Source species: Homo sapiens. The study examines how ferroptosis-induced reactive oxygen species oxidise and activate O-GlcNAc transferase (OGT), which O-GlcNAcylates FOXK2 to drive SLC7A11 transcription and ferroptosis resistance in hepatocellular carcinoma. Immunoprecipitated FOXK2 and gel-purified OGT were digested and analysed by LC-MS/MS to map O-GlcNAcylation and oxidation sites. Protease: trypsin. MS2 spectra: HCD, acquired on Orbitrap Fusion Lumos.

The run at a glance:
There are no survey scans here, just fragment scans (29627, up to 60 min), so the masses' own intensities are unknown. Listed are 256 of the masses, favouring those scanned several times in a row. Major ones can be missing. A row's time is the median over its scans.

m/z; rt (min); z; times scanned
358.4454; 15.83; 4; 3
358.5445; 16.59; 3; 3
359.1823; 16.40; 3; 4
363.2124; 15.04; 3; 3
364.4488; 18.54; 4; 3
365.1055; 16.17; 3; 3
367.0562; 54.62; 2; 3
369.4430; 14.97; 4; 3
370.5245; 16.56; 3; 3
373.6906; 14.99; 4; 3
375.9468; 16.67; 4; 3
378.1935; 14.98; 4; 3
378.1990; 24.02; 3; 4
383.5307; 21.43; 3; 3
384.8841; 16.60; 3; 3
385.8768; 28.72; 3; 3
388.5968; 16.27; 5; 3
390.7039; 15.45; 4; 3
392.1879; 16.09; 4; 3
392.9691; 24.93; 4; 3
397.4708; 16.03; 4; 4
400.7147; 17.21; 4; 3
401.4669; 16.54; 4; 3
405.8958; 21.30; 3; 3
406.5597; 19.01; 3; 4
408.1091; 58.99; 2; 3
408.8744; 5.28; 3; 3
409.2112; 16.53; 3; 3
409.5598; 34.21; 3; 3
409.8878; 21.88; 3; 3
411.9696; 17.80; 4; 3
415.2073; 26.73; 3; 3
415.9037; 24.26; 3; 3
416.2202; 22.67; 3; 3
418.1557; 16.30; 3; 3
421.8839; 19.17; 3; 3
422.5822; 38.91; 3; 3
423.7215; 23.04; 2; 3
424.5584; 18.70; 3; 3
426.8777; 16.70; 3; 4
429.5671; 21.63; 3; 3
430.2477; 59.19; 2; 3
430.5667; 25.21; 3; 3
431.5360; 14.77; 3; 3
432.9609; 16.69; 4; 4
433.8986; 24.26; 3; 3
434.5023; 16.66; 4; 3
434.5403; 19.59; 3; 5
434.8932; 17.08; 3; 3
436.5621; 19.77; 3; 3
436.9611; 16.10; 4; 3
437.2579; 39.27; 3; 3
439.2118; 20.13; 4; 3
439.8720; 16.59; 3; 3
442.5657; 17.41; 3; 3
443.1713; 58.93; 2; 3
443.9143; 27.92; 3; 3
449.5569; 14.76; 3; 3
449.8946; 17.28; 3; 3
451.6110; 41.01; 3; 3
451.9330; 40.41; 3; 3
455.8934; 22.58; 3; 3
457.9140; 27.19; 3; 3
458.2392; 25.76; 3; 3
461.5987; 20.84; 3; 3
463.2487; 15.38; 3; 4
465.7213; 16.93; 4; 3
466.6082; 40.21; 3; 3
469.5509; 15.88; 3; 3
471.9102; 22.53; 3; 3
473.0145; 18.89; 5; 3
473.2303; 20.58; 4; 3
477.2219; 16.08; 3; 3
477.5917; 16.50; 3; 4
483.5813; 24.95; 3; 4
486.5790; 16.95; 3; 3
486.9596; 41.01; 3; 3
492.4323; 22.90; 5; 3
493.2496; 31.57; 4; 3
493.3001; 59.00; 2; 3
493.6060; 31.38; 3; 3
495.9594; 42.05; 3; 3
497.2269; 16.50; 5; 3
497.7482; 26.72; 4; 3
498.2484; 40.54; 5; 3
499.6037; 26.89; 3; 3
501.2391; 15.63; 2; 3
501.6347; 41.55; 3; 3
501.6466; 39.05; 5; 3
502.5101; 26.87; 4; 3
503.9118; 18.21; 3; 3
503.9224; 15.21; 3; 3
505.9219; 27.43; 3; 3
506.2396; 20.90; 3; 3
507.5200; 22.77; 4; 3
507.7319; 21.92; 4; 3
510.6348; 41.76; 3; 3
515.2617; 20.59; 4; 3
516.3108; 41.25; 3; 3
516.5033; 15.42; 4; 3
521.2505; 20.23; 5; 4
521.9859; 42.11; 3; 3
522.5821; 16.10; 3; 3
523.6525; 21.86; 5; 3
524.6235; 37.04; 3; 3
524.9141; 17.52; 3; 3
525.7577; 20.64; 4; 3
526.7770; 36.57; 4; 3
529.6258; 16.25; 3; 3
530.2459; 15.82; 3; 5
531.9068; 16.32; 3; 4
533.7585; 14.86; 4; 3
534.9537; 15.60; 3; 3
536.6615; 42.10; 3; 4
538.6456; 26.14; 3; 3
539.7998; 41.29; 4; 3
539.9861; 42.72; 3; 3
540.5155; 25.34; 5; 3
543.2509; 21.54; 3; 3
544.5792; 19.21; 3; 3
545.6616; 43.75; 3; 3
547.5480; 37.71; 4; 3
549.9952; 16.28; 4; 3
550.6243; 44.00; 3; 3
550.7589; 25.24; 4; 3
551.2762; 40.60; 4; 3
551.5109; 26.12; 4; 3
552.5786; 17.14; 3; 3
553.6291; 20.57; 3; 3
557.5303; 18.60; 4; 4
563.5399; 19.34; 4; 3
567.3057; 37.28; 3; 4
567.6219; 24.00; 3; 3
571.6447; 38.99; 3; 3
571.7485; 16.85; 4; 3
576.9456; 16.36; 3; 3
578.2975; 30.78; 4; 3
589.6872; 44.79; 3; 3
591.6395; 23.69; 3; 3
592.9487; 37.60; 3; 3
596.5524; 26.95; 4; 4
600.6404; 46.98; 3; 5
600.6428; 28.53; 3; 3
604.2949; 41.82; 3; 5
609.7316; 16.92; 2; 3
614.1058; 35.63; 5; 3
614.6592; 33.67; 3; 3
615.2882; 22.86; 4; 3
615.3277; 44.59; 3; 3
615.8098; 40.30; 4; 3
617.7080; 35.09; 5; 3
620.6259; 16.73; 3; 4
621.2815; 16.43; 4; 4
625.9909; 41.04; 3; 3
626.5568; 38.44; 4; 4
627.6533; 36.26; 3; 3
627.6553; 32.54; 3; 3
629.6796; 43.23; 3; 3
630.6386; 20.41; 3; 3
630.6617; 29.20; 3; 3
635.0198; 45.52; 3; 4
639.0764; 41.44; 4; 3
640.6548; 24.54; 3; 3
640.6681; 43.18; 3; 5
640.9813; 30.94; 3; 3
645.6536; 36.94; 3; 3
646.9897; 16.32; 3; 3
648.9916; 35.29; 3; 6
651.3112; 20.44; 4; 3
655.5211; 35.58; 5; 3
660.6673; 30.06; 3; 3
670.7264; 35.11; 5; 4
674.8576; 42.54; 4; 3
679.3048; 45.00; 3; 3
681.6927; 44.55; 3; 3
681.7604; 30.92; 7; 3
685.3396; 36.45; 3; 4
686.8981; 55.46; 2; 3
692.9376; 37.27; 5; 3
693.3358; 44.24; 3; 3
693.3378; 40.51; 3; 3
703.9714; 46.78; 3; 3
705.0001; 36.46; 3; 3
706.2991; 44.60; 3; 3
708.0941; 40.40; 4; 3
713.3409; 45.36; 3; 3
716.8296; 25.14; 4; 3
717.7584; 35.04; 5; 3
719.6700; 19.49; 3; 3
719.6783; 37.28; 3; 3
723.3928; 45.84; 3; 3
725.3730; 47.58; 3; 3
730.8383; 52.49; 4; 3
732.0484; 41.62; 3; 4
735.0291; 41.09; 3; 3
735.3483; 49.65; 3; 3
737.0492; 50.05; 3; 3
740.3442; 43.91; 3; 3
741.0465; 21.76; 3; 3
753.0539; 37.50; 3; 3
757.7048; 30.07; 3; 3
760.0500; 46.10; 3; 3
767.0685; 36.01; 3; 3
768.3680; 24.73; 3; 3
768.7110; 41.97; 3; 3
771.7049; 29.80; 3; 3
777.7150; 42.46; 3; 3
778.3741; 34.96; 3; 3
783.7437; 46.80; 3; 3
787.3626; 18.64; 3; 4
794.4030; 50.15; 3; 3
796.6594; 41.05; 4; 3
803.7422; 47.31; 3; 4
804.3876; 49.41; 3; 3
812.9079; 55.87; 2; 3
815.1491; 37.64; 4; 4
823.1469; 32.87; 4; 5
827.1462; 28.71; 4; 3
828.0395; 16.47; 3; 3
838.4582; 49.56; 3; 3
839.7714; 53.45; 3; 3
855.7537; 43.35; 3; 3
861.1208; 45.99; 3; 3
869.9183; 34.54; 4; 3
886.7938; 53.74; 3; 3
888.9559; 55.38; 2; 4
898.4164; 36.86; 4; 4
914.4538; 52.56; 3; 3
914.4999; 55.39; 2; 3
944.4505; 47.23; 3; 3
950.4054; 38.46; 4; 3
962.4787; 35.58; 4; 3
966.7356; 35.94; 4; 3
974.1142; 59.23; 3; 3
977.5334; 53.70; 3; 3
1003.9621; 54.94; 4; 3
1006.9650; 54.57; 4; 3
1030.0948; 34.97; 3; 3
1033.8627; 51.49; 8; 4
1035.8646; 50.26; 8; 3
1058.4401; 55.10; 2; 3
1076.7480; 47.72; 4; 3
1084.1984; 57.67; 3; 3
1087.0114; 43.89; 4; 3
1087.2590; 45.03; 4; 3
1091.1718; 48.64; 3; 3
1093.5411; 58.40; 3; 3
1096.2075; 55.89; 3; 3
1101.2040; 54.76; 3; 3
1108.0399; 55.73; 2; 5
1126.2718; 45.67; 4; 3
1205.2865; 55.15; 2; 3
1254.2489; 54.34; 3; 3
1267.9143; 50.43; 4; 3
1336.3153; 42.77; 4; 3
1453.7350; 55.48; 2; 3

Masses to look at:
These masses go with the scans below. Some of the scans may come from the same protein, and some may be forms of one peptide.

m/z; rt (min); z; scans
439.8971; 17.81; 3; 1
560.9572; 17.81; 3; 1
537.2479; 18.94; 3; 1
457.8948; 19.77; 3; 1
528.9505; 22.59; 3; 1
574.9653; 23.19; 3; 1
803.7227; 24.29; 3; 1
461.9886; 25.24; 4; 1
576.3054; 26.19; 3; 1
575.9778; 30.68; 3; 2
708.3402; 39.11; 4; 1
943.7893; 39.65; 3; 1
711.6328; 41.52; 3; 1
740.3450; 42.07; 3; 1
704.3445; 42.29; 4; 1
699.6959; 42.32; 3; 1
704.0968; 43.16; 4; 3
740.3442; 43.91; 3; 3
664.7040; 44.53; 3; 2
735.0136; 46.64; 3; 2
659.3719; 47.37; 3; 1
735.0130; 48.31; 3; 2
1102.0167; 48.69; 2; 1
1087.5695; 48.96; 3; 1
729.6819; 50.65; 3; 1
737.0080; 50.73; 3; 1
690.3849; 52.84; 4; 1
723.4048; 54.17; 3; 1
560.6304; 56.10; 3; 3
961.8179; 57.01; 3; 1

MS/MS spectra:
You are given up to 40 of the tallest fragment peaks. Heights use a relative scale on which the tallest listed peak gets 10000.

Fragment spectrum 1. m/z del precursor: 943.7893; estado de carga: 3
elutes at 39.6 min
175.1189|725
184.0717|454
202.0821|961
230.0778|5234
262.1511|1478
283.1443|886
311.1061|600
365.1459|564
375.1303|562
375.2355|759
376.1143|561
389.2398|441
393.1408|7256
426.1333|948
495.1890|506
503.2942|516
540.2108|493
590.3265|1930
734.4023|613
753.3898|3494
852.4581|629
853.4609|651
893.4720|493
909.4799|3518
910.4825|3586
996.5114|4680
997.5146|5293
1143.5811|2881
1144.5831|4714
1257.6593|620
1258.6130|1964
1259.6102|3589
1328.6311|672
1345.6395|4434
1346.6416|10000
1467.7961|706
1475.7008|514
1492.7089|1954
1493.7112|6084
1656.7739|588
Peaks accounted for: 311.1061 is b2, 389.2398 is y3, 426.1333 is b3, 734.4023 is y13^2, 893.4720 is y7, 1257.6593 is y11, 1467.7961 is y13
Top candidate: YM(+15.99)DINFDFKGDPIGGHINNYLLEK
Estimated confidence: 90%
Protein: Unconventional myosin-Id (MYO1D, O94832)

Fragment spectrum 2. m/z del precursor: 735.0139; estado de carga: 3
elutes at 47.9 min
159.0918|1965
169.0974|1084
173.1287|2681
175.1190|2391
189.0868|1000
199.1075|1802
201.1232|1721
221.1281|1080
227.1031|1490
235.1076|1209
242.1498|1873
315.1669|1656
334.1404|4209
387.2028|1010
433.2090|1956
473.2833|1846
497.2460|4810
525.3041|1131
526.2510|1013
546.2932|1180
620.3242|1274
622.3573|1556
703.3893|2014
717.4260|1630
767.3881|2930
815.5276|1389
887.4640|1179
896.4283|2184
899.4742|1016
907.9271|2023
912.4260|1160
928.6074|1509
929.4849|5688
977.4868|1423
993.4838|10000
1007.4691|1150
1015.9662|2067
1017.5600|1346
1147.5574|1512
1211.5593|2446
Peaks accounted for: 173.1287 is int(TV-CO), 175.1190 is y1, 199.1075 is int(PE-CO), 201.1232 is int(TV), 227.1031 is int(PE), 334.1404 is b3, 433.2090 is b4, 473.2833 is y4, 497.2460 is y8^2, 546.2932 is b5, 620.3242 is y5, 703.3893 is y6-CH4SO, 767.3881 is y6, 896.4283 is y7, 929.4849 is y8-CH4SO, 993.4838 is y8, 1147.5574 is y10-CH4SO, 1211.5593 is y10
Top candidate: ADFVLMDTVSMPEFM(+15.99)ANLR
Estimated confidence: 99%
Protein: Unconventional myosin-Id (MYO1D, O94832)

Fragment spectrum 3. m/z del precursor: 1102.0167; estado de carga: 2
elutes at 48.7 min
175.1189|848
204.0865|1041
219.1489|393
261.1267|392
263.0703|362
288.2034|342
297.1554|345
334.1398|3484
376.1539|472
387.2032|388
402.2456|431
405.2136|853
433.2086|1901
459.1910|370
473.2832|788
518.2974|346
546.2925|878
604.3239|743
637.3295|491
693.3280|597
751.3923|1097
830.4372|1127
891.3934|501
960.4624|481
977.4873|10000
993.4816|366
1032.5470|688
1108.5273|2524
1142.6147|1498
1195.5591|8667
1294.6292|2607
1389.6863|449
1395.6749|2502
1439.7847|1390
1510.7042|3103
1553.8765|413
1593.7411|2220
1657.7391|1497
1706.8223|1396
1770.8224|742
The same neutral mass as scan 2, in a different charge state. A modification may sit on another residue here, which would move the fragments between the two sites. Recurring here: scan 2's b3, b4, b5, y1 and y4.
Peaks accounted for: 175.1189 is y1, 261.1267 is int(LM(+15.99)), 263.0703 is int(M(+15.99)D), 288.2034 is y2, 334.1398 is b3, 376.1539 is int(LM(+15.99)D), 402.2456 is y3, 405.2136 is a4, 433.2086 is b4, 473.2832 is y4, 518.2974 is a5, 546.2925 is b5, 604.3239 is y5, 693.3280 is b6, 751.3923 is y6, 891.3934 is b8-H2O, 960.4624 is y8-NH3, 977.4873 is y8, 1108.5273 is y9, 1195.5591 is y10, 1294.6292 is y11, 1395.6749 is y12, 1510.7042 is y13, 1593.7411 is y14-CH4SO, 1657.7391 is y14, 1706.8223 is y15-CH4SO, 1770.8224 is y15
Top candidate: ADFVLM(+15.99)DTVSMPEFMANLR
Estimated confidence: 99%
Protein: Unconventional myosin-Id (MYO1D, O94832)

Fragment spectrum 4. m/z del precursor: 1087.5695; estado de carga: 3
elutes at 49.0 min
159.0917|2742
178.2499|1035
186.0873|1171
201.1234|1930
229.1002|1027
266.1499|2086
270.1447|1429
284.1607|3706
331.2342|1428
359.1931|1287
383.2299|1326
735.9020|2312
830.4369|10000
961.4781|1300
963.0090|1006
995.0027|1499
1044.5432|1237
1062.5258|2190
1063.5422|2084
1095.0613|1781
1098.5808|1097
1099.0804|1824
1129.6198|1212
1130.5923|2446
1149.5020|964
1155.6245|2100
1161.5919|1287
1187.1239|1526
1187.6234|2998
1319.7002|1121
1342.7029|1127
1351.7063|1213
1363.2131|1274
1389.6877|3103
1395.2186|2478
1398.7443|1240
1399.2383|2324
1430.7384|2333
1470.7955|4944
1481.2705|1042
Peaks accounted for: 201.1234 is b2, 284.1607 is b3-H2O, 331.2342 is y3, 359.1931 is int(STVA), 383.2299 is b4-H2O, 735.9020 is y13^2, 963.0090 is y17-CH4SO^2, 995.0027 is y17^2, 1044.5432 is y18^2, 1095.0613 is y19^2, 1129.6198 is y10, 1155.6245 is b12-H2O, 1187.1239 is y21^2, 1187.6234 is y21^2 13C, 1319.7002 is y24-CH4SO^2, 1342.7029 is y24-H2O^2, 1351.7063 is y24^2, 1363.2131 is y25-CH4SO^2, 1395.2186 is y25^2, 1398.7443 is y26-CH4SO^2, 1399.2383 is y26-CH4SO^2 13C, 1430.7384 is y26^2, 1470.7955 is y13
Top candidate: LSTVASTDILATVLEEM(+15.99)PPFPERESSILAK
Estimated confidence: 90%
Protein: AP-2 complex subunit alpha-2 (AP2A2, O94973)

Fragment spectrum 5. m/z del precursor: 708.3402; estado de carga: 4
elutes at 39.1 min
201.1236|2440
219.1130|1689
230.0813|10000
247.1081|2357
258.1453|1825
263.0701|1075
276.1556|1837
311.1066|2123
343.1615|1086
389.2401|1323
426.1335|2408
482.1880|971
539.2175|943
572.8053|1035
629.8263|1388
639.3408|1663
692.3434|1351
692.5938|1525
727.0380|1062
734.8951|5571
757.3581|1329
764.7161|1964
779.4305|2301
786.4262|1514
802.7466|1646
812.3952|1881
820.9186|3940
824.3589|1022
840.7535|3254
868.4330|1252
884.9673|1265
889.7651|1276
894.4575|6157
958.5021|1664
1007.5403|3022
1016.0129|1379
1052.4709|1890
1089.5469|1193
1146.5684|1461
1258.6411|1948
Compared with scan 1, the neutral mass is about 0.99 Da heavier. Shared peaks include scan 1's b2, b3 and y3. Moved by the same mass, divided by the ion's charge: that scan's y7 to 894.4575, y11 to 1258.6411, y13^2 to 734.8951.
Peaks accounted for: 247.1081 is b2-CH4SO, 258.1453 is y2-H2O, 263.0701 is int(M(+15.99)D), 276.1556 is y2, 311.1066 is b2, 343.1615 is int(DIN), 389.2401 is y3, 426.1335 is b3, 539.2175 is b4, 572.8053 is y9^2, 629.8263 is y11^2, 639.3408 is y17^3, 692.3434 is p-CH4SO^4, 692.5938 is p-CH4SO^4 13C, 734.8951 is y13^2, 764.7161 is y20^3, 779.4305 is y6, 820.9186 is y15^2, 840.7535 is y22^3, 884.9673 is y16^2, 889.7651 is y23^3, 894.4575 is y7, 958.5021 is y17^2, 1007.5403 is y8, 1016.0129 is y18^2, 1089.5469 is y19^2, 1146.5684 is y20^2, 1258.6411 is y11
Top candidate: YM(+15.99)DINFDFKGDPIGGHIN(+0.98)NYLLEK
Estimated confidence: 95%
Protein: Unconventional myosin-Id (MYO1D, O94832)

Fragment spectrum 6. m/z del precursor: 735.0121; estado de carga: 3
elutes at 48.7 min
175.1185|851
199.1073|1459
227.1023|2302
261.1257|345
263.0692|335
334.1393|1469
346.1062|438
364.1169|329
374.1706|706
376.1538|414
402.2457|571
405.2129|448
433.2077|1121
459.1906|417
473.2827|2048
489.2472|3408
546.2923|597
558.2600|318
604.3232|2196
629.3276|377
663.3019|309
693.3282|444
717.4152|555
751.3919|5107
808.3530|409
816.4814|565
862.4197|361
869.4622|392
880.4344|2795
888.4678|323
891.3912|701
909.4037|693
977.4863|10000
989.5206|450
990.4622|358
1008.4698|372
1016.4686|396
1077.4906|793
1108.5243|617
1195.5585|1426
Same neutral mass as scan 3, in a different charge state and at about the same time. Shared peaks include scan 3's y1, y3, y4, y5, y6, y8, y9 and y10.
Peaks accounted for: 175.1185 is y1, 199.1073 is int(PE-CO), 227.1023 is int(PE), 261.1257 is int(LM(+15.99)), 263.0692 is int(M(+15.99)D), 334.1393 is b3, 346.1062 is int(M(+15.99)DT-H2O), 364.1169 is int(M(+15.99)DT), 374.1706 is int(PEF), 376.1538 is int(LM(+15.99)D), 402.2457 is y3, 405.2129 is a4, 433.2077 is b4, 473.2827 is y4, 489.2472 is y8^2, 546.2923 is b5, 604.3232 is y5, 629.3276 is b6-CH4SO, 693.3282 is b6, 751.3919 is y6, 808.3530 is b7, 862.4197 is y7-H2O, 880.4344 is y7, 891.3912 is b8-H2O, 909.4037 is b8, 977.4863 is y8, 990.4622 is b9-H2O, 1008.4698 is b9, 1077.4906 is b10-H2O, 1108.5243 is y9, 1195.5585 is y10
Top candidate: ADFVLM(+15.99)DTVSMPEFMANLR
Estimated confidence: 99%
Protein: Unconventional myosin-Id (MYO1D, O94832)

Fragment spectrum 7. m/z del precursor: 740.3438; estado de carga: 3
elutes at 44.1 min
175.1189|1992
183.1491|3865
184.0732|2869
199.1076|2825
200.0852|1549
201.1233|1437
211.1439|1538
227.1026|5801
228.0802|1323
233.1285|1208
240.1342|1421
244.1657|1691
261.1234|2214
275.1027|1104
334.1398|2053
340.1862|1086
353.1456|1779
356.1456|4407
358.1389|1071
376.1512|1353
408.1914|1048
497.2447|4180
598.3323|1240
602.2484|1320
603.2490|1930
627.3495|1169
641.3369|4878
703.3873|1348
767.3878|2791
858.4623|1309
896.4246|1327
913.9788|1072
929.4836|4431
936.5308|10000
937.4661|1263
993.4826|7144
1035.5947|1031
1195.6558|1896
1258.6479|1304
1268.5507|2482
Against scan 2, the neutral mass is about 15.99 Da heavier. Recurring here: that scan's b3, y1, y6, y7, y8 and y8^2.
Peaks accounted for: 175.1189 is y1, 334.1398 is b3, 497.2447 is y8^2, 703.3873 is y6-CH4SO, 767.3878 is y6, 896.4246 is y7, 929.4836 is y8-CH4SO, 993.4826 is y8
Top candidate: ADFVLMDTVSM(+15.99)PEFM(+15.99)ANLR
Estimated confidence: 50%
Runners-up: ADFVLM(+15.99)DTVSMPEFM(+15.99)ANLR - 35%
Protein: Unconventional myosin-Id (MYO1D, O94832)

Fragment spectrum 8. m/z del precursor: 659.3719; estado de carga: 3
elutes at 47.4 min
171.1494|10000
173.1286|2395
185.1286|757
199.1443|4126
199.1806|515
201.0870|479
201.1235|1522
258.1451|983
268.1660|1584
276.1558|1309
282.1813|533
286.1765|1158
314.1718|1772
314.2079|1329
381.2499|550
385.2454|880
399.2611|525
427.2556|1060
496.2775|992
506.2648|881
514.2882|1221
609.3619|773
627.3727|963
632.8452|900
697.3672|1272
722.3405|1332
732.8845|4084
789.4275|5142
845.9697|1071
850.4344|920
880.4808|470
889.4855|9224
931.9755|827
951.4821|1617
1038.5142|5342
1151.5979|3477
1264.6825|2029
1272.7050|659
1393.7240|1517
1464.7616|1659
Peaks accounted for: 171.1494 is a2, 173.1286 is int(SI-CO), 185.1286 is int(IA), 199.1443 is b2, 201.0870 is int(AE), 201.1235 is int(SI), 258.1451 is y2-H2O, 268.1660 is b3-H2O, 276.1558 is y2, 286.1765 is b3, 314.1718 is int(IAE), 314.2079 is int(SII), 381.2499 is b4-H2O, 385.2454 is int(SIIA), 399.2611 is b4, 427.2556 is int(IIAE), 506.2648 is y4, 632.8452 is y11^2, 697.3672 is y12^2, 722.3405 is y6, 732.8845 is y13^2, 789.4275 is y14^2, 845.9697 is y15^2, 850.4344 is y7, 880.4808 is y16-H2O^2, 889.4855 is y16^2, 951.4821 is y8, 1038.5142 is y9, 1151.5979 is y10, 1264.6825 is y11, 1393.7240 is y12, 1464.7616 is y13
Top candidate: VVSIIAELLSTKTDMVEK
Estimated confidence: 99%
Protein: Unconventional myosin-Id (MYO1D, O94832)

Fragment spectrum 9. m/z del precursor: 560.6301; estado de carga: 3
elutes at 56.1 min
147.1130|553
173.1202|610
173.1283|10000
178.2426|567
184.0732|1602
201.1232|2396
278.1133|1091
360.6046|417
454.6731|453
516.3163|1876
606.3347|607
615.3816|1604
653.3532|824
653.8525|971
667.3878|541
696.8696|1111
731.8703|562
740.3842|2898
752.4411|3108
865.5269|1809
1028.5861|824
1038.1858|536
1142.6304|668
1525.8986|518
Peaks accounted for: 147.1130 is y1, 173.1283 is a2, 201.1232 is b2, 278.1133 is int(YN), 516.3163 is y5, 615.3816 is y6, 653.3532 is y11^2, 653.8525 is y11^2 13C, 696.8696 is y12^2, 731.8703 is y13-NH3^2, 740.3842 is y13^2, 752.4411 is y7, 865.5269 is y8, 1028.5861 is y9, 1142.6304 is y10
Top candidate: SLSSYNYIHVGAQLK
Estimated confidence: 99%
Protein: Unconventional myosin-Id (MYO1D, O94832)

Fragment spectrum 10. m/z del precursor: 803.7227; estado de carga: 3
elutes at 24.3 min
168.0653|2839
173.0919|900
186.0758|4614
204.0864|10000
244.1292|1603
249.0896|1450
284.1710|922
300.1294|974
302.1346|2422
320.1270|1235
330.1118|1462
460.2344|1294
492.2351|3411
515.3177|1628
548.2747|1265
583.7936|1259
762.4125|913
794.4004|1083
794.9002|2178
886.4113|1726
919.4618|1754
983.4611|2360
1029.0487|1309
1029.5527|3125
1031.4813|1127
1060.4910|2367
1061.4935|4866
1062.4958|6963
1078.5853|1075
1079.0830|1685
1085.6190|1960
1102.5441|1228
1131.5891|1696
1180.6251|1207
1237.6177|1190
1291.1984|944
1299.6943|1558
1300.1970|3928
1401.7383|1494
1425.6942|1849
Peaks accounted for: 460.2344 is y9-CH4SO^2, 492.2351 is y9^2, 886.4113 is y8, 919.4618 is y9-CH4SO, 983.4611 is y9, 1425.6942 is b13
Top candidate: STPDLLRDQQEAAPPGSVDHM(+15.99)K at M+1
Estimated confidence: 55%
Protein: Cingulin (CGN, Q9P2M7), if the peptide is right

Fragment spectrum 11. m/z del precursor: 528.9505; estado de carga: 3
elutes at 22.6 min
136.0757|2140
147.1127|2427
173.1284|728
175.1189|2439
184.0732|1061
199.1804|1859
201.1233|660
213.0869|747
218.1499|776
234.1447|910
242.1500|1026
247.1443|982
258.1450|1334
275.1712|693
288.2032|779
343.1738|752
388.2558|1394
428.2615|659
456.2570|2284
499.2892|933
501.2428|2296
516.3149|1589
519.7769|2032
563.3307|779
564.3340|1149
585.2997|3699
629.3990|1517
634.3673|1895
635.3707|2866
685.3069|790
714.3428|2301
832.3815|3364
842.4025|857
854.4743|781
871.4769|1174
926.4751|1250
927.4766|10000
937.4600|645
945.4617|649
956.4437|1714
Peaks accounted for: 147.1127 is y1, 258.1450 is y2-NH3, 275.1712 is y2, 343.1738 is b3, 388.2558 is y3, 428.2615 is a4, 456.2570 is b4, 499.2892 is y4-NH3, 516.3149 is y4, 585.2997 is b5, 629.3990 is y5, 714.3428 is b6, 842.4025 is b7, 854.4743 is y7-NH3, 956.4437 is b8
Top candidate: GRELEEQNLQLQK
Estimated confidence: 99%
Protein: Cingulin (CGN, Q9P2M7)

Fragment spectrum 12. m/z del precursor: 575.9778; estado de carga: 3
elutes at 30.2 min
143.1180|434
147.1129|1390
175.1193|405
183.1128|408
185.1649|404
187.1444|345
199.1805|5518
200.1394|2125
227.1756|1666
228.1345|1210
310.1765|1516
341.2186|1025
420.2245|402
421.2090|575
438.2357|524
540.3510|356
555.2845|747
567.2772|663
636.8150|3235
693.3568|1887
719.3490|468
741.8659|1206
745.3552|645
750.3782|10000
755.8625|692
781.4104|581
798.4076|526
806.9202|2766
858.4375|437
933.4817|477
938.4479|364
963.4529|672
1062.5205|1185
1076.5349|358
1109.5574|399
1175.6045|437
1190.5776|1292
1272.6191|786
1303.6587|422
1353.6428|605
Peaks accounted for: 147.1129 is y1, 199.1805 is a2, 200.1394 is int(LN-CO), 227.1756 is b2, 228.1345 is int(LN), 310.1765 is y2, 341.2186 is b3, 420.2245 is y3-H2O, 421.2090 is y3-NH3, 438.2357 is y3, 555.2845 is y9^2, 567.2772 is y4, 636.8150 is y10^2, 693.3568 is y11^2, 741.8659 is y12-NH3^2, 750.3782 is y12^2, 781.4104 is y6, 798.4076 is y13-NH3^2, 806.9202 is y13^2, 1109.5574 is y9, 1272.6191 is y10
Top candidate: LLNIYGRDTIEQYK
Estimated confidence: 99%
Protein: Unconventional myosin-Id (MYO1D, O94832)

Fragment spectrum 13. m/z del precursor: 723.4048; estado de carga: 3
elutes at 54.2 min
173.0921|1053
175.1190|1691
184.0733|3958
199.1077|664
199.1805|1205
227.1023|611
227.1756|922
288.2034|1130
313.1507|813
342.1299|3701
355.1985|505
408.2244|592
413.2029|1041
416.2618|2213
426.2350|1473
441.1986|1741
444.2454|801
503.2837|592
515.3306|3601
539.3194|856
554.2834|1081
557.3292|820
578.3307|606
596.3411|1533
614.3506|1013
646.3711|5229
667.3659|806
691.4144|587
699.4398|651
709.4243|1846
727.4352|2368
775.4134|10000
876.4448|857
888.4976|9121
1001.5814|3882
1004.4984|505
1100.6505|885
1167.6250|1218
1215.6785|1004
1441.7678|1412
Peaks accounted for: 173.0921 is b2, 175.1190 is y1, 199.1077 is int(PE-CO), 199.1805 is int(LL-CO), 227.1023 is int(PE), 227.1756 is int(LL), 288.2034 is y2, 313.1507 is b4-H2O, 342.1299 is int(PED), 416.2618 is y3, 426.2350 is b5-H2O, 441.1986 is int(PEDV), 444.2454 is b5, 515.3306 is y4, 539.3194 is b6-H2O, 554.2834 is int(PEDVL), 557.3292 is b6, 596.3411 is b7-H2O, 614.3506 is b7, 646.3711 is y5, 667.3659 is int(PEDVLL), 699.4398 is a8, 709.4243 is b8-H2O, 727.4352 is b8, 775.4134 is y6, 888.4976 is y7, 1001.5814 is y8, 1100.6505 is y9, 1167.6250 is b12, 1215.6785 is y10, 1441.7678 is y12
Top candidate: TAASLLGLPEDVLLEMVQIR
Estimated confidence: 99%
Protein: Unconventional myosin-XIX (MYO19, Q96H55)

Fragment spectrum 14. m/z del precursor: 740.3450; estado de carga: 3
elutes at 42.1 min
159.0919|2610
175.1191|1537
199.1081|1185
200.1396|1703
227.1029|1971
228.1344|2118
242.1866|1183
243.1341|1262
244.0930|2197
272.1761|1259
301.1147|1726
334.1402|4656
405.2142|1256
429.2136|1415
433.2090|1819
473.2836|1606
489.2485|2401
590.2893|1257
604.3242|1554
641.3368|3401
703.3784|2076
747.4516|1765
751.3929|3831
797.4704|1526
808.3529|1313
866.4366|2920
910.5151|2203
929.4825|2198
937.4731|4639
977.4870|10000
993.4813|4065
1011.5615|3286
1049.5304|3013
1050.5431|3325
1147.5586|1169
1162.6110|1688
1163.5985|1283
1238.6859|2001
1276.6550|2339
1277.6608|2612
Against scan 2, this peptide measures about 15.99 Da heavier. Recurring here: that scan's b3, b4, y1 and y4.
Peaks accounted for: 175.1191 is y1, 334.1402 is b3, 405.2142 is a4, 433.2090 is b4, 473.2836 is y4, 489.2485 is y8^2, 604.3242 is y5, 751.3929 is y6, 808.3529 is b7, 977.4870 is y8, 1147.5586 is y10-CH4SO
Top candidate: ADFVLM(+15.99)DTVSM(+15.99)PEFMANLR
Estimated confidence: 90%
Protein: Unconventional myosin-Id (MYO1D, O94832)

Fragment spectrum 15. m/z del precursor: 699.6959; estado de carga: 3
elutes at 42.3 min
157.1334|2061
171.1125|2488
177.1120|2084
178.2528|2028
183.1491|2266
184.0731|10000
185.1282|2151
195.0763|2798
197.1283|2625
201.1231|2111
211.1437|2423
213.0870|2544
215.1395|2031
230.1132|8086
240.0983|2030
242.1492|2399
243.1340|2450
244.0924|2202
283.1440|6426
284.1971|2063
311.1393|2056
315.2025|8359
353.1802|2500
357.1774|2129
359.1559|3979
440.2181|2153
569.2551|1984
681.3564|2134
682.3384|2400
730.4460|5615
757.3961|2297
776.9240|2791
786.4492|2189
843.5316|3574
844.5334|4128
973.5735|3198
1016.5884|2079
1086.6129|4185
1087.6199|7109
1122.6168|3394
Peaks accounted for: 201.1231 is y2-NH3, 213.0870 is b2-NH3, 230.1132 is b2, 315.2025 is y3, 359.1559 is b3, 776.9240 is y14^2, 1122.6168 is y10
Top candidate: TQEWGLM(+15.99)ILDEVHTIPAK
Estimated confidence: 90%
Protein: General transcription and DNA repair factor IIH helicase/translocase subunit XPB (ERCC3, P19447)

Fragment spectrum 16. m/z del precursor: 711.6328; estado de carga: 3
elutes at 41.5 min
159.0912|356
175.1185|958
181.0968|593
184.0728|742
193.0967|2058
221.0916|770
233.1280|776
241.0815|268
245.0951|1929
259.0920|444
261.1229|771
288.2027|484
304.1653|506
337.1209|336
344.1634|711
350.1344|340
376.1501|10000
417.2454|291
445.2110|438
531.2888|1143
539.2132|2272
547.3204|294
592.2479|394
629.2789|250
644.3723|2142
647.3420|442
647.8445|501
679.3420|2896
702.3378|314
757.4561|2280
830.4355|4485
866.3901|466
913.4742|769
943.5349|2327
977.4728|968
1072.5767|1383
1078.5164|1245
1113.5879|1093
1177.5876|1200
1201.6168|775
Peaks accounted for: no assignments
Top candidate: unidentified

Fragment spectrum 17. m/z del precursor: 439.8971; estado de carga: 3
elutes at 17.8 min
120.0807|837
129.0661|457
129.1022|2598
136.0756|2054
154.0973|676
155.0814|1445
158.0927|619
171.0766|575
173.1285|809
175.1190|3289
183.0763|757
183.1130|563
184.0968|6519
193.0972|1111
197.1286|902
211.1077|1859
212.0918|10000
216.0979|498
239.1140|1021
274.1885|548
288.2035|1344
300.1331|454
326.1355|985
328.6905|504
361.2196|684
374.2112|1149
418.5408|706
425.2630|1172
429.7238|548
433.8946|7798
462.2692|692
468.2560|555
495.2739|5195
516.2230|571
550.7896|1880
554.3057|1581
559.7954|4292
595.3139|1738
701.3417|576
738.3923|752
Peaks accounted for: 158.0927 is y1-NH3, 175.1190 is y1, 183.0763 is b2-NH3, 274.1885 is y2, 361.2196 is y3, 374.2112 is y6^2, 429.7238 is y7-H2O^2, 433.8946 is p-H2O^3, 462.2692 is y4, 495.2739 is y8^2, 550.7896 is y9-H2O^2, 559.7954 is y9^2, 595.3139 is y10^2
Top candidate: QAEIERETSVR
Estimated confidence: 99%
Protein: LIM domain only protein 7 (LMO7, Q8WWI1)
Probably mixed in: HTNYTM(+15.99)EHIR/3 at m/z 439.87, with 239.1140 is b2, 288.2035 is y2, 425.2630 is y3, 516.2230 is b4, 554.3057 is y4, 701.3417 is y5

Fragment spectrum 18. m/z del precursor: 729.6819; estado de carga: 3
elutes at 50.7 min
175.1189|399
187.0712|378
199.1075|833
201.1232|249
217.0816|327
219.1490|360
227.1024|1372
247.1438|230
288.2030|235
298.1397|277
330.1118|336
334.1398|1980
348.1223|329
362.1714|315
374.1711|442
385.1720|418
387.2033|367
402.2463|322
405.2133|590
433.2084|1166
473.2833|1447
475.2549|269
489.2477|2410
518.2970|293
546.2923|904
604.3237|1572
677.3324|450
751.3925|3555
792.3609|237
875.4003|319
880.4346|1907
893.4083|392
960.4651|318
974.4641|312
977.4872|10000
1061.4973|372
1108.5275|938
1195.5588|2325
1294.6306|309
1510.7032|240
Relative to scan 6, the neutral mass is about 15.99 Da lighter. The peaks in common include scan 6's y4, y5, y6, y7, y8, y8^2, y9 and y10. Shifted by that mass: scan 6's b6 to 677.3324, b7 to 792.3609, b8 to 893.4083.
Peaks accounted for: 175.1189 is y1, 187.0712 is b2, 199.1075 is int(PE-CO), 201.1232 is int(TV), 217.0816 is int(DT), 219.1490 is int(FV-CO), 227.1024 is int(PE), 247.1438 is int(FV), 288.2030 is y2, 330.1118 is int(MDT-H2O), 334.1398 is b3, 348.1223 is int(MDT), 362.1714 is int(DFV), 374.1711 is int(PEF), 402.2463 is y3, 405.2133 is a4, 433.2084 is b4, 473.2833 is y4, 475.2549 is int(DFVL), 489.2477 is y8^2, 518.2970 is a5, 546.2923 is b5, 604.3237 is y5, 677.3324 is b6, 751.3925 is y6, 792.3609 is b7, 875.4003 is b8-H2O, 880.4346 is y7, 893.4083 is b8, 960.4651 is y8-NH3, 974.4641 is b9-H2O, 977.4872 is y8, 1061.4973 is b10-H2O, 1108.5275 is y9, 1195.5588 is y10, 1294.6306 is y11, 1510.7032 is y13
Top candidate: ADFVLMDTVSMPEFMANLR
Estimated confidence: 99%
Protein: Unconventional myosin-Id (MYO1D, O94832)

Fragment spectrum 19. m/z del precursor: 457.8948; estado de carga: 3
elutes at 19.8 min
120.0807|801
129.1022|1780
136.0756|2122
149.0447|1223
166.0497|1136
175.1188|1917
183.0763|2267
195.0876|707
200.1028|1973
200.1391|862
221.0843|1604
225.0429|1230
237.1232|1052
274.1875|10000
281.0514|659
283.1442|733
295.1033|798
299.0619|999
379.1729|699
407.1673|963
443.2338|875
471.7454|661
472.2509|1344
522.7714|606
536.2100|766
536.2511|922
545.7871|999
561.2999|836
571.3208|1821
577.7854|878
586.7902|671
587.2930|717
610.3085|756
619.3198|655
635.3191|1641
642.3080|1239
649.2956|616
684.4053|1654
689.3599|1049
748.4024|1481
Peaks accounted for: 175.1188 is y1, 183.0763 is b2-NH3, 195.0876 is int(GH), 200.1028 is b2, 274.1875 is y2, 443.2338 is y7^2, 471.7454 is y8^2, 472.2509 is y4-CH4SO, 536.2511 is y4, 571.3208 is y5-CH4SO, 577.7854 is y10-H2O^2, 586.7902 is y10^2, 587.2930 is y10^2 13C, 635.3191 is y5, 642.3080 is y11-NH3^2, 684.4053 is y6-CH4SO, 748.4024 is y6
Top candidate: AQETGHLVM(+15.99)DVR
Estimated confidence: 99%
Protein: LIM domain only protein 7 (LMO7, Q8WWI1)

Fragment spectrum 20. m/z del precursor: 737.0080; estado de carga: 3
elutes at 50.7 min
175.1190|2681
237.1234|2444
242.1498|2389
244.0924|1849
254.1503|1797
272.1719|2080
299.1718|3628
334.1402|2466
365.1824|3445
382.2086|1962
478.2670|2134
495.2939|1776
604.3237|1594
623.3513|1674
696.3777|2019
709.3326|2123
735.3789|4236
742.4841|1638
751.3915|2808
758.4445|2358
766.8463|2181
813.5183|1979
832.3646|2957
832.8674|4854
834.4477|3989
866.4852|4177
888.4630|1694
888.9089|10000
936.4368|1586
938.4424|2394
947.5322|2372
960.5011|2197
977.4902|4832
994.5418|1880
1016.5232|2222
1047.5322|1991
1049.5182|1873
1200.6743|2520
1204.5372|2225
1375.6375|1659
Peaks accounted for: 175.1190 is y1, 299.1718 is int(ANL), 334.1402 is b3, 604.3237 is y5, 751.3915 is y6, 766.8463 is y13^2, 832.3646 is y14^2, 832.8674 is y14^2 13C, 888.9089 is y15^2, 938.4424 is y16^2, 977.4902 is y8
Top candidate: ADFVLMDTVSMPEFMANLR plus a sodium ion in place of a proton (+21.982 Da), site not determined
Estimated confidence: 40%
Protein: Unconventional myosin-Id (MYO1D, O94832), if the peptide is right

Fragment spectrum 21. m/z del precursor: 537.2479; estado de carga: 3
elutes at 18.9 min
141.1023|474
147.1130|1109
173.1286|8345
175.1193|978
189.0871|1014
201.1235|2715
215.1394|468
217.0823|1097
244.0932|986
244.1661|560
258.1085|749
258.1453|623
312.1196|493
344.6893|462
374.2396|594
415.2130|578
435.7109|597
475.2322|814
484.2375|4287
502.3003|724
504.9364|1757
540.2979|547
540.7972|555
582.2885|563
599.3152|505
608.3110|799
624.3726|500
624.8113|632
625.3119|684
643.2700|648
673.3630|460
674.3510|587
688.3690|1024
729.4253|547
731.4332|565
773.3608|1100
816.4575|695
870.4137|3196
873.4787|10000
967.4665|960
Peaks accounted for: 147.1130 is y1, 244.0932 is b2, 415.2130 is y3, 435.7109 is y8^2, 475.2322 is y9-H2O^2, 484.2375 is y9^2, 643.2700 is b6, 773.3608 is y7, 870.4137 is y8, 967.4665 is y9
Top candidate: DQQEAAPPGSVDHMK
Estimated confidence: 90%
Protein: Cingulin (CGN, Q9P2M7)

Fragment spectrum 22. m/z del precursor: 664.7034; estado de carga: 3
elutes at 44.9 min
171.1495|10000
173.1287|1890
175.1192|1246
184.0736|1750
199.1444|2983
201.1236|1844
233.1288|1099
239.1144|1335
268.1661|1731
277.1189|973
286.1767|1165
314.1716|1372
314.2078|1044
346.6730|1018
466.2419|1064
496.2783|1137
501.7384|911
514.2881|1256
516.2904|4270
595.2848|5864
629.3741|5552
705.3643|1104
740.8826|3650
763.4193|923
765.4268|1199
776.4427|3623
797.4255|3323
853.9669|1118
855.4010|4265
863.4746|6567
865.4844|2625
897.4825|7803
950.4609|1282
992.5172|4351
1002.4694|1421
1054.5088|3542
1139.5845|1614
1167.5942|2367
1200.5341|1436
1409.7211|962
Compared with scan 8, the neutral mass is about 15.99 Da heavier. Recurring here: that scan's b2 and b3. Moved by the same mass, divided by the ion's charge: that scan's y9 to 1054.5088, y10 to 1167.5942, y12 to 1409.7211, y12^2 to 705.3643, y13^2 to 740.8826.
Peaks accounted for: 171.1495 is a2, 199.1444 is b2, 268.1661 is b3-H2O, 286.1767 is b3, 314.1716 is int(IAE), 314.2078 is int(SII), 705.3643 is y12^2, 740.8826 is y13^2, 765.4268 is y14-CH4SO^2, 797.4255 is y14^2, 853.9669 is y15^2, 865.4844 is y16-CH4SO^2, 897.4825 is y16^2, 1054.5088 is y9, 1167.5942 is y10, 1409.7211 is y12
Top candidate: VVSIIAELLSTKTDM(+15.99)VEK
Estimated confidence: 90%
Protein: Unconventional myosin-Id (MYO1D, O94832)

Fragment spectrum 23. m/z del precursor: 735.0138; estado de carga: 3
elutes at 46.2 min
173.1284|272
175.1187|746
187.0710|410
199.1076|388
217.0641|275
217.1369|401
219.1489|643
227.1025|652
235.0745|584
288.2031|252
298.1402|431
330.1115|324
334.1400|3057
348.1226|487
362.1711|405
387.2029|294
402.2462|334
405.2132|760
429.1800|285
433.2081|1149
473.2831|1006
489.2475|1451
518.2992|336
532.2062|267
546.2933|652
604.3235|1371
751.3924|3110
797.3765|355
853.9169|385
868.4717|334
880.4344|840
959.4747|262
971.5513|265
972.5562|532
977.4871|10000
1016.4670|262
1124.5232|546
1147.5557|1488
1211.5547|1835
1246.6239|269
Same precursor as scan 2, but 2 min earlier. A modification may sit on another residue here, which would move the fragments between the two sites. Recurring here: scan 2's b3, b4, b5, y1, y4 and y10.
Peaks accounted for: 175.1187 is y1, 187.0710 is b2, 199.1076 is int(PE-CO), 217.0641 is int(SM(+15.99)-H2O), 227.1025 is int(PE), 235.0745 is int(SM(+15.99)), 288.2031 is y2, 330.1115 is int(MDT-H2O), 334.1400 is b3, 348.1226 is int(MDT), 362.1711 is int(DFV), 402.2462 is y3, 405.2132 is a4, 433.2081 is b4, 473.2831 is y4, 489.2475 is y8^2, 518.2992 is a5, 546.2933 is b5, 604.3235 is y5, 751.3924 is y6, 880.4344 is y7, 959.4747 is y8-H2O, 977.4871 is y8, 1124.5232 is y9, 1147.5557 is y10-CH4SO, 1211.5547 is y10, 1246.6239 is y11-CH4SO
Top candidate: ADFVLMDTVSM(+15.99)PEFMANLR
Estimated confidence: 99%
Protein: Unconventional myosin-Id (MYO1D, O94832)

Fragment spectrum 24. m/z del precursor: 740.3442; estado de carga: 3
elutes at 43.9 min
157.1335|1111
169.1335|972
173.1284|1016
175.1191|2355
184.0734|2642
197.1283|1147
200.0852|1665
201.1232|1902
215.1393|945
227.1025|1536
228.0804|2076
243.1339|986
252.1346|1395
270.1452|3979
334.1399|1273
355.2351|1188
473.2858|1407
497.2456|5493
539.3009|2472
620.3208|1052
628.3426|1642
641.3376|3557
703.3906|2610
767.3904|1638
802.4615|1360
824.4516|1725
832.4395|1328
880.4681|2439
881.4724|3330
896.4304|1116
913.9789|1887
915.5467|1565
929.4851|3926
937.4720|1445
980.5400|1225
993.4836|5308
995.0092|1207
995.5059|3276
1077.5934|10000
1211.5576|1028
The same precursor as scan 14, but 2 min later. A modification may sit on another residue here, which would move the fragments between the two sites. Shared peaks include scan 14's b3, y1 and y4.
Peaks accounted for: 175.1191 is y1, 334.1399 is b3, 473.2858 is y4, 497.2456 is y8^2, 620.3208 is y5, 703.3906 is y6-CH4SO, 767.3904 is y6, 896.4304 is y7, 929.4851 is y8-CH4SO, 993.4836 is y8, 1211.5576 is y10
Top candidate: ADFVLM(+15.99)DTVSMPEFM(+15.99)ANLR
Estimated confidence: 85%
Protein: Unconventional myosin-Id (MYO1D, O94832)

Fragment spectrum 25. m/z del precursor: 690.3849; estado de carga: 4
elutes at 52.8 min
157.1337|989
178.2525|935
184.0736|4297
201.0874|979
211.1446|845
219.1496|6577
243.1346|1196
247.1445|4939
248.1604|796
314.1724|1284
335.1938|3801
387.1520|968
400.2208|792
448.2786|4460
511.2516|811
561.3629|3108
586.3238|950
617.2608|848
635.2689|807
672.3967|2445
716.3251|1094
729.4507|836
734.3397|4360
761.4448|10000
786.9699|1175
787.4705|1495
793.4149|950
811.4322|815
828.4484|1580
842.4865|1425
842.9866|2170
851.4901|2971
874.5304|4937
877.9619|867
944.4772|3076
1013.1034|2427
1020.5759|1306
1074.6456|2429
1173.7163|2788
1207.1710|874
Peaks accounted for: 201.0874 is int(AE), 211.1446 is int(PL), 219.1496 is a2, 243.1346 is int(IE), 247.1445 is b2, 248.1604 is y2, 314.1724 is int(VVD), 335.1938 is y3, 387.1520 is int(VDGD), 400.2208 is int(N(+0.98)GKV), 448.2786 is y4, 561.3629 is y5, 672.3967 is y6-H2O, 716.3251 is b7-H2O, 729.4507 is y14^2, 734.3397 is b7, 761.4448 is y7, 786.9699 is y15^2, 787.4705 is y15^2 13C, 793.4149 is b15^2, 842.4865 is y16-H2O^2, 842.9866 is y16-NH3^2, 851.4901 is y16^2, 874.5304 is y8, 944.4772 is b9, 1013.1034 is y19^2, 1074.6456 is y10, 1173.7163 is y11, 1207.1710 is y23^2
Top candidate: FVVDGDTPLIEN(+0.98)GKVVSIIAELLSTK
Estimated confidence: 98%
Protein: Unconventional myosin-Id (MYO1D, O94832)

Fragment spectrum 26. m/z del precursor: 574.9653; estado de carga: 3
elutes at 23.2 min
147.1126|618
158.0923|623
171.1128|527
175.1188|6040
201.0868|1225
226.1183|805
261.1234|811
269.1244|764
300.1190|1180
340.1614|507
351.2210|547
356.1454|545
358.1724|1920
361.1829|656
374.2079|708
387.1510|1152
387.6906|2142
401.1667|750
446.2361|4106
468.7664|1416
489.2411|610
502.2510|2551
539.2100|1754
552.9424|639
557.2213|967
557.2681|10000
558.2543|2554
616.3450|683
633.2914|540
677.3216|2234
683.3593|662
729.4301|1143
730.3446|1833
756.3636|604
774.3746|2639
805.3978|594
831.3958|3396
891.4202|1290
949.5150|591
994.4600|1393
Peaks accounted for: 158.0923 is y1-NH3, 175.1188 is y1, 261.1234 is int(PY), 361.1829 is y3, 374.2079 is int(PYI), 387.6906 is y7^2, 489.2411 is y4, 616.3450 is b5, 677.3216 is y6, 729.4301 is b6, 756.3636 is y7-H2O, 774.3746 is y7, 805.3978 is y14^2, 831.3958 is y8, 949.5150 is b8, 994.4600 is y9
Top candidate: LNKPYIYGPTSQGER
Estimated confidence: 99%
Protein: General transcription and DNA repair factor IIH helicase/translocase subunit XPB (ERCC3, P19447)
Probably mixed in: VKEQYQDVPMPEEK/3 at m/z 573.95, with 147.1126 is y1, 502.2510 is y4, 633.2914 is y5, 730.3446 is y6, 891.4202 is b7

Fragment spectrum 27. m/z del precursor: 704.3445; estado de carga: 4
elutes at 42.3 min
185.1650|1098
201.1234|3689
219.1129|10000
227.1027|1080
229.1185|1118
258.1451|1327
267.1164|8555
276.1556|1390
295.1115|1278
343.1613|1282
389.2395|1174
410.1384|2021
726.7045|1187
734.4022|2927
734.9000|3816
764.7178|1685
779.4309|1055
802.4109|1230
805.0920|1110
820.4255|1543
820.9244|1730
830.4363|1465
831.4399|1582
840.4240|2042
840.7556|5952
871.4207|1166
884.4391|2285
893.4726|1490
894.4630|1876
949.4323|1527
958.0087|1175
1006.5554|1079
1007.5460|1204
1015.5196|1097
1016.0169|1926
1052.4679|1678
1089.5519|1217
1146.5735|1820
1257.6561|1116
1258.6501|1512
Peaks accounted for: 258.1451 is y2-H2O, 267.1164 is a2, 276.1556 is y2, 295.1115 is b2, 343.1613 is int(DIN), 389.2395 is y3, 410.1384 is b3, 734.4022 is y13^2, 734.9000 is y13^2 13C, 779.4309 is y6, 820.4255 is y15^2, 820.9244 is y15^2 13C, 840.4240 is y22^3, 840.7556 is y22^3 13C, 893.4726 is y7, 958.0087 is y17^2, 1006.5554 is y8, 1015.5196 is y18^2, 1016.0169 is y18^2 13C, 1257.6561 is y11, 1258.6501 is y11 13C
Top candidate: YMDINFDFKGDPIGGHINNYLLEK at M+1
Estimated confidence: 45%
Runners-up: YMDIN(+0.98)FDFKGDPIGGHINNYLLEK - 30%; YMDINFDFKGDPIGGHIN(+0.98)NYLLEK - 5%
Protein: Unconventional myosin-Id (MYO1D, O94832), if the peptide is right

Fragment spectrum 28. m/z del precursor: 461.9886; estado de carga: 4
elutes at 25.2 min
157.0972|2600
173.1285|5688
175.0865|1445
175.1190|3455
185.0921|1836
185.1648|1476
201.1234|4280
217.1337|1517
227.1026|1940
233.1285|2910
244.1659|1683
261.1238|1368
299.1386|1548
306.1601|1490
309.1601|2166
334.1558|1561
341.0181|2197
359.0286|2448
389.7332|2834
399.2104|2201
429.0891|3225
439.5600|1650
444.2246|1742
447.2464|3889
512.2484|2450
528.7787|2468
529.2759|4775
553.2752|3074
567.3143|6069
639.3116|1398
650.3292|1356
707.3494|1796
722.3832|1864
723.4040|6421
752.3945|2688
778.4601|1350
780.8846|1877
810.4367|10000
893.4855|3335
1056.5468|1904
Peaks accounted for: 244.1659 is y4^2, 389.7332 is y7^2, 439.5600 is y11^3, 447.2464 is y8^2, 512.2484 is b5-NH3, 528.7787 is y9^2, 529.2759 is b5, 650.3292 is y11-NH3^2, 707.3494 is y12-NH3^2, 778.4601 is y7, 893.4855 is y8, 1056.5468 is y9
Top candidate: KAQSNPYYN(+0.98)GPHLNLK
Estimated confidence: 80%
Protein: LIM domain only protein 7 (LMO7, Q8WWI1), if the peptide is right

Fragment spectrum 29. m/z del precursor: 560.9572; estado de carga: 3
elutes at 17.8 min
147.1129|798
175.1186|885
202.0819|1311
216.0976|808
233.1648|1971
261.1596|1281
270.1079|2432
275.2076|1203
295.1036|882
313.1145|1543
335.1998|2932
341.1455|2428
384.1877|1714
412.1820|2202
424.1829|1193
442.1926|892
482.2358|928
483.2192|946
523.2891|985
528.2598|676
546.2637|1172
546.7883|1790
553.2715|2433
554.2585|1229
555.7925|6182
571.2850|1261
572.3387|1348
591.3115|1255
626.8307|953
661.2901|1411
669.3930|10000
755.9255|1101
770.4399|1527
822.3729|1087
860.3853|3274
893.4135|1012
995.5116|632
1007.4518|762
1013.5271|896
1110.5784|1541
Peaks accounted for: 147.1129 is y1, 202.0819 is int(SN), 216.0976 is b2, 270.1079 is int(PGD), 275.2076 is y2, 313.1145 is b3-NH3, 335.1998 is y6^2, 341.1455 is int(APGD), 412.1820 is b4-NH3, 442.1926 is int(PGDAT), 482.2358 is b5-H2O, 483.2192 is b5-NH3, 523.2891 is int(PPAEK), 546.7883 is y11-H2O^2, 553.2715 is b6-H2O, 554.2585 is b6-NH3, 555.7925 is y11^2, 571.2850 is b6, 572.3387 is y5, 591.3115 is y12^2, 626.8307 is y13^2, 669.3930 is y6, 770.4399 is y7, 822.3729 is b9-H2O, 893.4135 is b10-H2O, 995.5116 is y10-H2O, 1013.5271 is y10, 1110.5784 is y11
Top candidate: QSNVAAPGDATPPAEKK
Estimated confidence: 99%
Protein: Serine/threonine-protein phosphatase 1 regulatory subunit 10 (PPP1R10, Q96QC0)

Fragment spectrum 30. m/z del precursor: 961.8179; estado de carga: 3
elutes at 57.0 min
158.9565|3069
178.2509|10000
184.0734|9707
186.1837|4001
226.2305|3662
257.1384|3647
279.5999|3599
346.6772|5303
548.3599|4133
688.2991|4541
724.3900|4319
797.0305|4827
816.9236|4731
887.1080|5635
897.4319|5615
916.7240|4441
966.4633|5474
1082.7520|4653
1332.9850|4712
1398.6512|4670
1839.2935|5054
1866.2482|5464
Peaks accounted for: no assignments
Top candidate: unidentified

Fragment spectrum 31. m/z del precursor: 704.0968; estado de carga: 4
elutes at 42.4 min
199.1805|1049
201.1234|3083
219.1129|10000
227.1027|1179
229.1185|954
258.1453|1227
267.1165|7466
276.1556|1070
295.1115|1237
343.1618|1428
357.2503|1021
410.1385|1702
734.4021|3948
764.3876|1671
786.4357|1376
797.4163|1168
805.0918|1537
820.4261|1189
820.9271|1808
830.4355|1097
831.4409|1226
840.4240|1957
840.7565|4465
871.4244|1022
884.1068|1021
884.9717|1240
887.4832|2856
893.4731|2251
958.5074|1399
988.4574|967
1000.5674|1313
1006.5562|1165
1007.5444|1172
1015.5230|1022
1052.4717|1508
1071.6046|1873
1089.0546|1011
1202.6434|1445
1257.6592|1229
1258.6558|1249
Compared with scan 1, the neutral mass is about 15.99 Da lighter. Shared peaks include that scan's y7, y11 and y13^2. Moved by the same mass: scan 1's b2 to 295.1115, b3 to 410.1385.
Peaks accounted for: 258.1453 is y2-H2O, 267.1165 is a2, 276.1556 is y2, 295.1115 is b2, 343.1618 is int(DIN), 410.1385 is b3, 734.4021 is y13^2, 764.3876 is y20^3, 820.4261 is y15^2, 820.9271 is y15^2 13C, 840.4240 is y22^3, 840.7565 is y22^3 13C, 884.1068 is y23^3, 893.4731 is y7, 1006.5562 is y8, 1015.5230 is y18^2, 1089.0546 is y19^2, 1257.6592 is y11, 1258.6558 is y11 13C
Top candidate: YMDINFDFKGDPIGGHINNYLLEK
Estimated confidence: 99%
Protein: Unconventional myosin-Id (MYO1D, O94832)
Probably mixed in: ILQEAQNLMALTNVDTPLK/3 at m/z 704.72, with 357.2503 is y3, 786.4357 is y7, 797.4163 is b7, 887.4832 is y8, 1000.5674 is y9, 1071.6046 is y10, 1202.6434 is y11

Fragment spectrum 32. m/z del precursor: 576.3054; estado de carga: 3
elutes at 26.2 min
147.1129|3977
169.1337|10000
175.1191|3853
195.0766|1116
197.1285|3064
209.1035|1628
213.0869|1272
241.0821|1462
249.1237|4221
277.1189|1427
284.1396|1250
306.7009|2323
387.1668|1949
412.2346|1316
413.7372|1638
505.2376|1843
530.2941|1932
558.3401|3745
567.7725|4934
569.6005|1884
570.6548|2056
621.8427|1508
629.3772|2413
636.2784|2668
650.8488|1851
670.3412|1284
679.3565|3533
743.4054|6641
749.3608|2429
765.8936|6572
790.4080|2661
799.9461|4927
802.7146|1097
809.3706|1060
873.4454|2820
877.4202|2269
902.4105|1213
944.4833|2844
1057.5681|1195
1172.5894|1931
Peaks accounted for: 147.1129 is y1, 169.1337 is a2, 197.1285 is b2, 412.2346 is int(PWK), 558.3401 is y4, 629.3772 is y5, 650.8488 is y11^2, 670.3412 is b6, 765.8936 is y13^2, 873.4454 is y7, 944.4833 is y8, 1057.5681 is y9, 1172.5894 is y10
Top candidate: PVTEKDLAEDAPWKK
Estimated confidence: 99%
Protein: Filamin-B (FLNB, O75369)

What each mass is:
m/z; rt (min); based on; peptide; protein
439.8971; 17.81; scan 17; QAEIERETSVR; LMO7
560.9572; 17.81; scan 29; QSNVAAPGDATPPAEKK; PPP1R10
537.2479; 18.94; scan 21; DQQEAAPPGSVDHMK; CGN
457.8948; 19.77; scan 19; AQETGHLVM(+15.99)DVR; LMO7
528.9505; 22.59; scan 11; GRELEEQNLQLQK; CGN
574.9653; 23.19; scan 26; LNKPYIYGPTSQGER; ERCC3
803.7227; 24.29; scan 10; STPDLLRDQQEAAPPGSVDHM(+15.99)K at M+1 (uncertain); CGN, if the peptide is right
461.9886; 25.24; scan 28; KAQSNPYYN(+0.98)GPHLNLK (uncertain); LMO7, if the peptide is right
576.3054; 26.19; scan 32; PVTEKDLAEDAPWKK; FLNB
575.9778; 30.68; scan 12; LLNIYGRDTIEQYK; MYO1D
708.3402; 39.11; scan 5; YM(+15.99)DINFDFKGDPIGGHIN(+0.98)NYLLEK; MYO1D
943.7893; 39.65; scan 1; YM(+15.99)DINFDFKGDPIGGHINNYLLEK; MYO1D
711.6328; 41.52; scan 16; unknown; -
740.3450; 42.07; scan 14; ADFVLM(+15.99)DTVSM(+15.99)PEFMANLR; MYO1D
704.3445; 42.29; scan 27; YMDINFDFKGDPIGGHINNYLLEK at M+1 (only a guess); MYO1D, if the peptide is right
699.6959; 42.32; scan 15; TQEWGLM(+15.99)ILDEVHTIPAK; ERCC3
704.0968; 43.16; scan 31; YMDINFDFKGDPIGGHINNYLLEK; MYO1D
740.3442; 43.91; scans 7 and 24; ADFVLM(+15.99)DTVSMPEFM(+15.99)ANLR; MYO1D
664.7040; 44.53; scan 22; VVSIIAELLSTKTDM(+15.99)VEK; MYO1D
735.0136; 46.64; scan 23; ADFVLMDTVSM(+15.99)PEFMANLR; MYO1D
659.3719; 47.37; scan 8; VVSIIAELLSTKTDMVEK; MYO1D
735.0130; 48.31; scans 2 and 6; ADFVLM(+15.99)DTVSMPEFMANLR; MYO1D
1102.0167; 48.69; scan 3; ADFVLM(+15.99)DTVSMPEFMANLR; MYO1D
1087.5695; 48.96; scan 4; LSTVASTDILATVLEEM(+15.99)PPFPERESSILAK; AP2A2
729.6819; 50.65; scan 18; ADFVLMDTVSMPEFMANLR; MYO1D
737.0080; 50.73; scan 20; ADFVLMDTVSMPEFMANLR, carrying a sodium ion in place of a proton (+21.982 Da) at an undetermined site (only a guess); MYO1D, if the peptide is right
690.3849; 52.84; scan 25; FVVDGDTPLIEN(+0.98)GKVVSIIAELLSTK; MYO1D
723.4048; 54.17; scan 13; TAASLLGLPEDVLLEMVQIR; MYO19
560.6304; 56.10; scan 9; SLSSYNYIHVGAQLK; MYO1D
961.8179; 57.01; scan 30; unknown; -

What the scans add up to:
- Scans 1, 2, 3, 5, 6, 7, 8, 9, 12, 14, 18, 22, 23, 24, 25 and 31: 6 peptides of Unconventional myosin-Id (MYO1D, O94832). These scans cover residues 12-30, 54-67, 165-188, 224-238 and 282-313 of its 1006 residues. Scans 20 and 27 may belong here too.
- Scans 11 and 21: 2 peptides of Cingulin (CGN, Q9P2M7). These scans cover residues 301-315 and 676-688 of its 1203 residues. Scan 10 may belong here too.
- Scans 15 and 26: 2 peptides of General transcription and DNA repair factor IIH helicase/translocase subunit XPB (ERCC3, P19447). These scans cover residues 432-449 and 575-589 of its 782 residues.
- Scans 17 and 19: 2 peptides of LIM domain only protein 7 (LMO7, Q8WWI1). These scans cover residues 1111-1122 and 1380-1390 of its 1683 residues. Scan 28 may belong here too.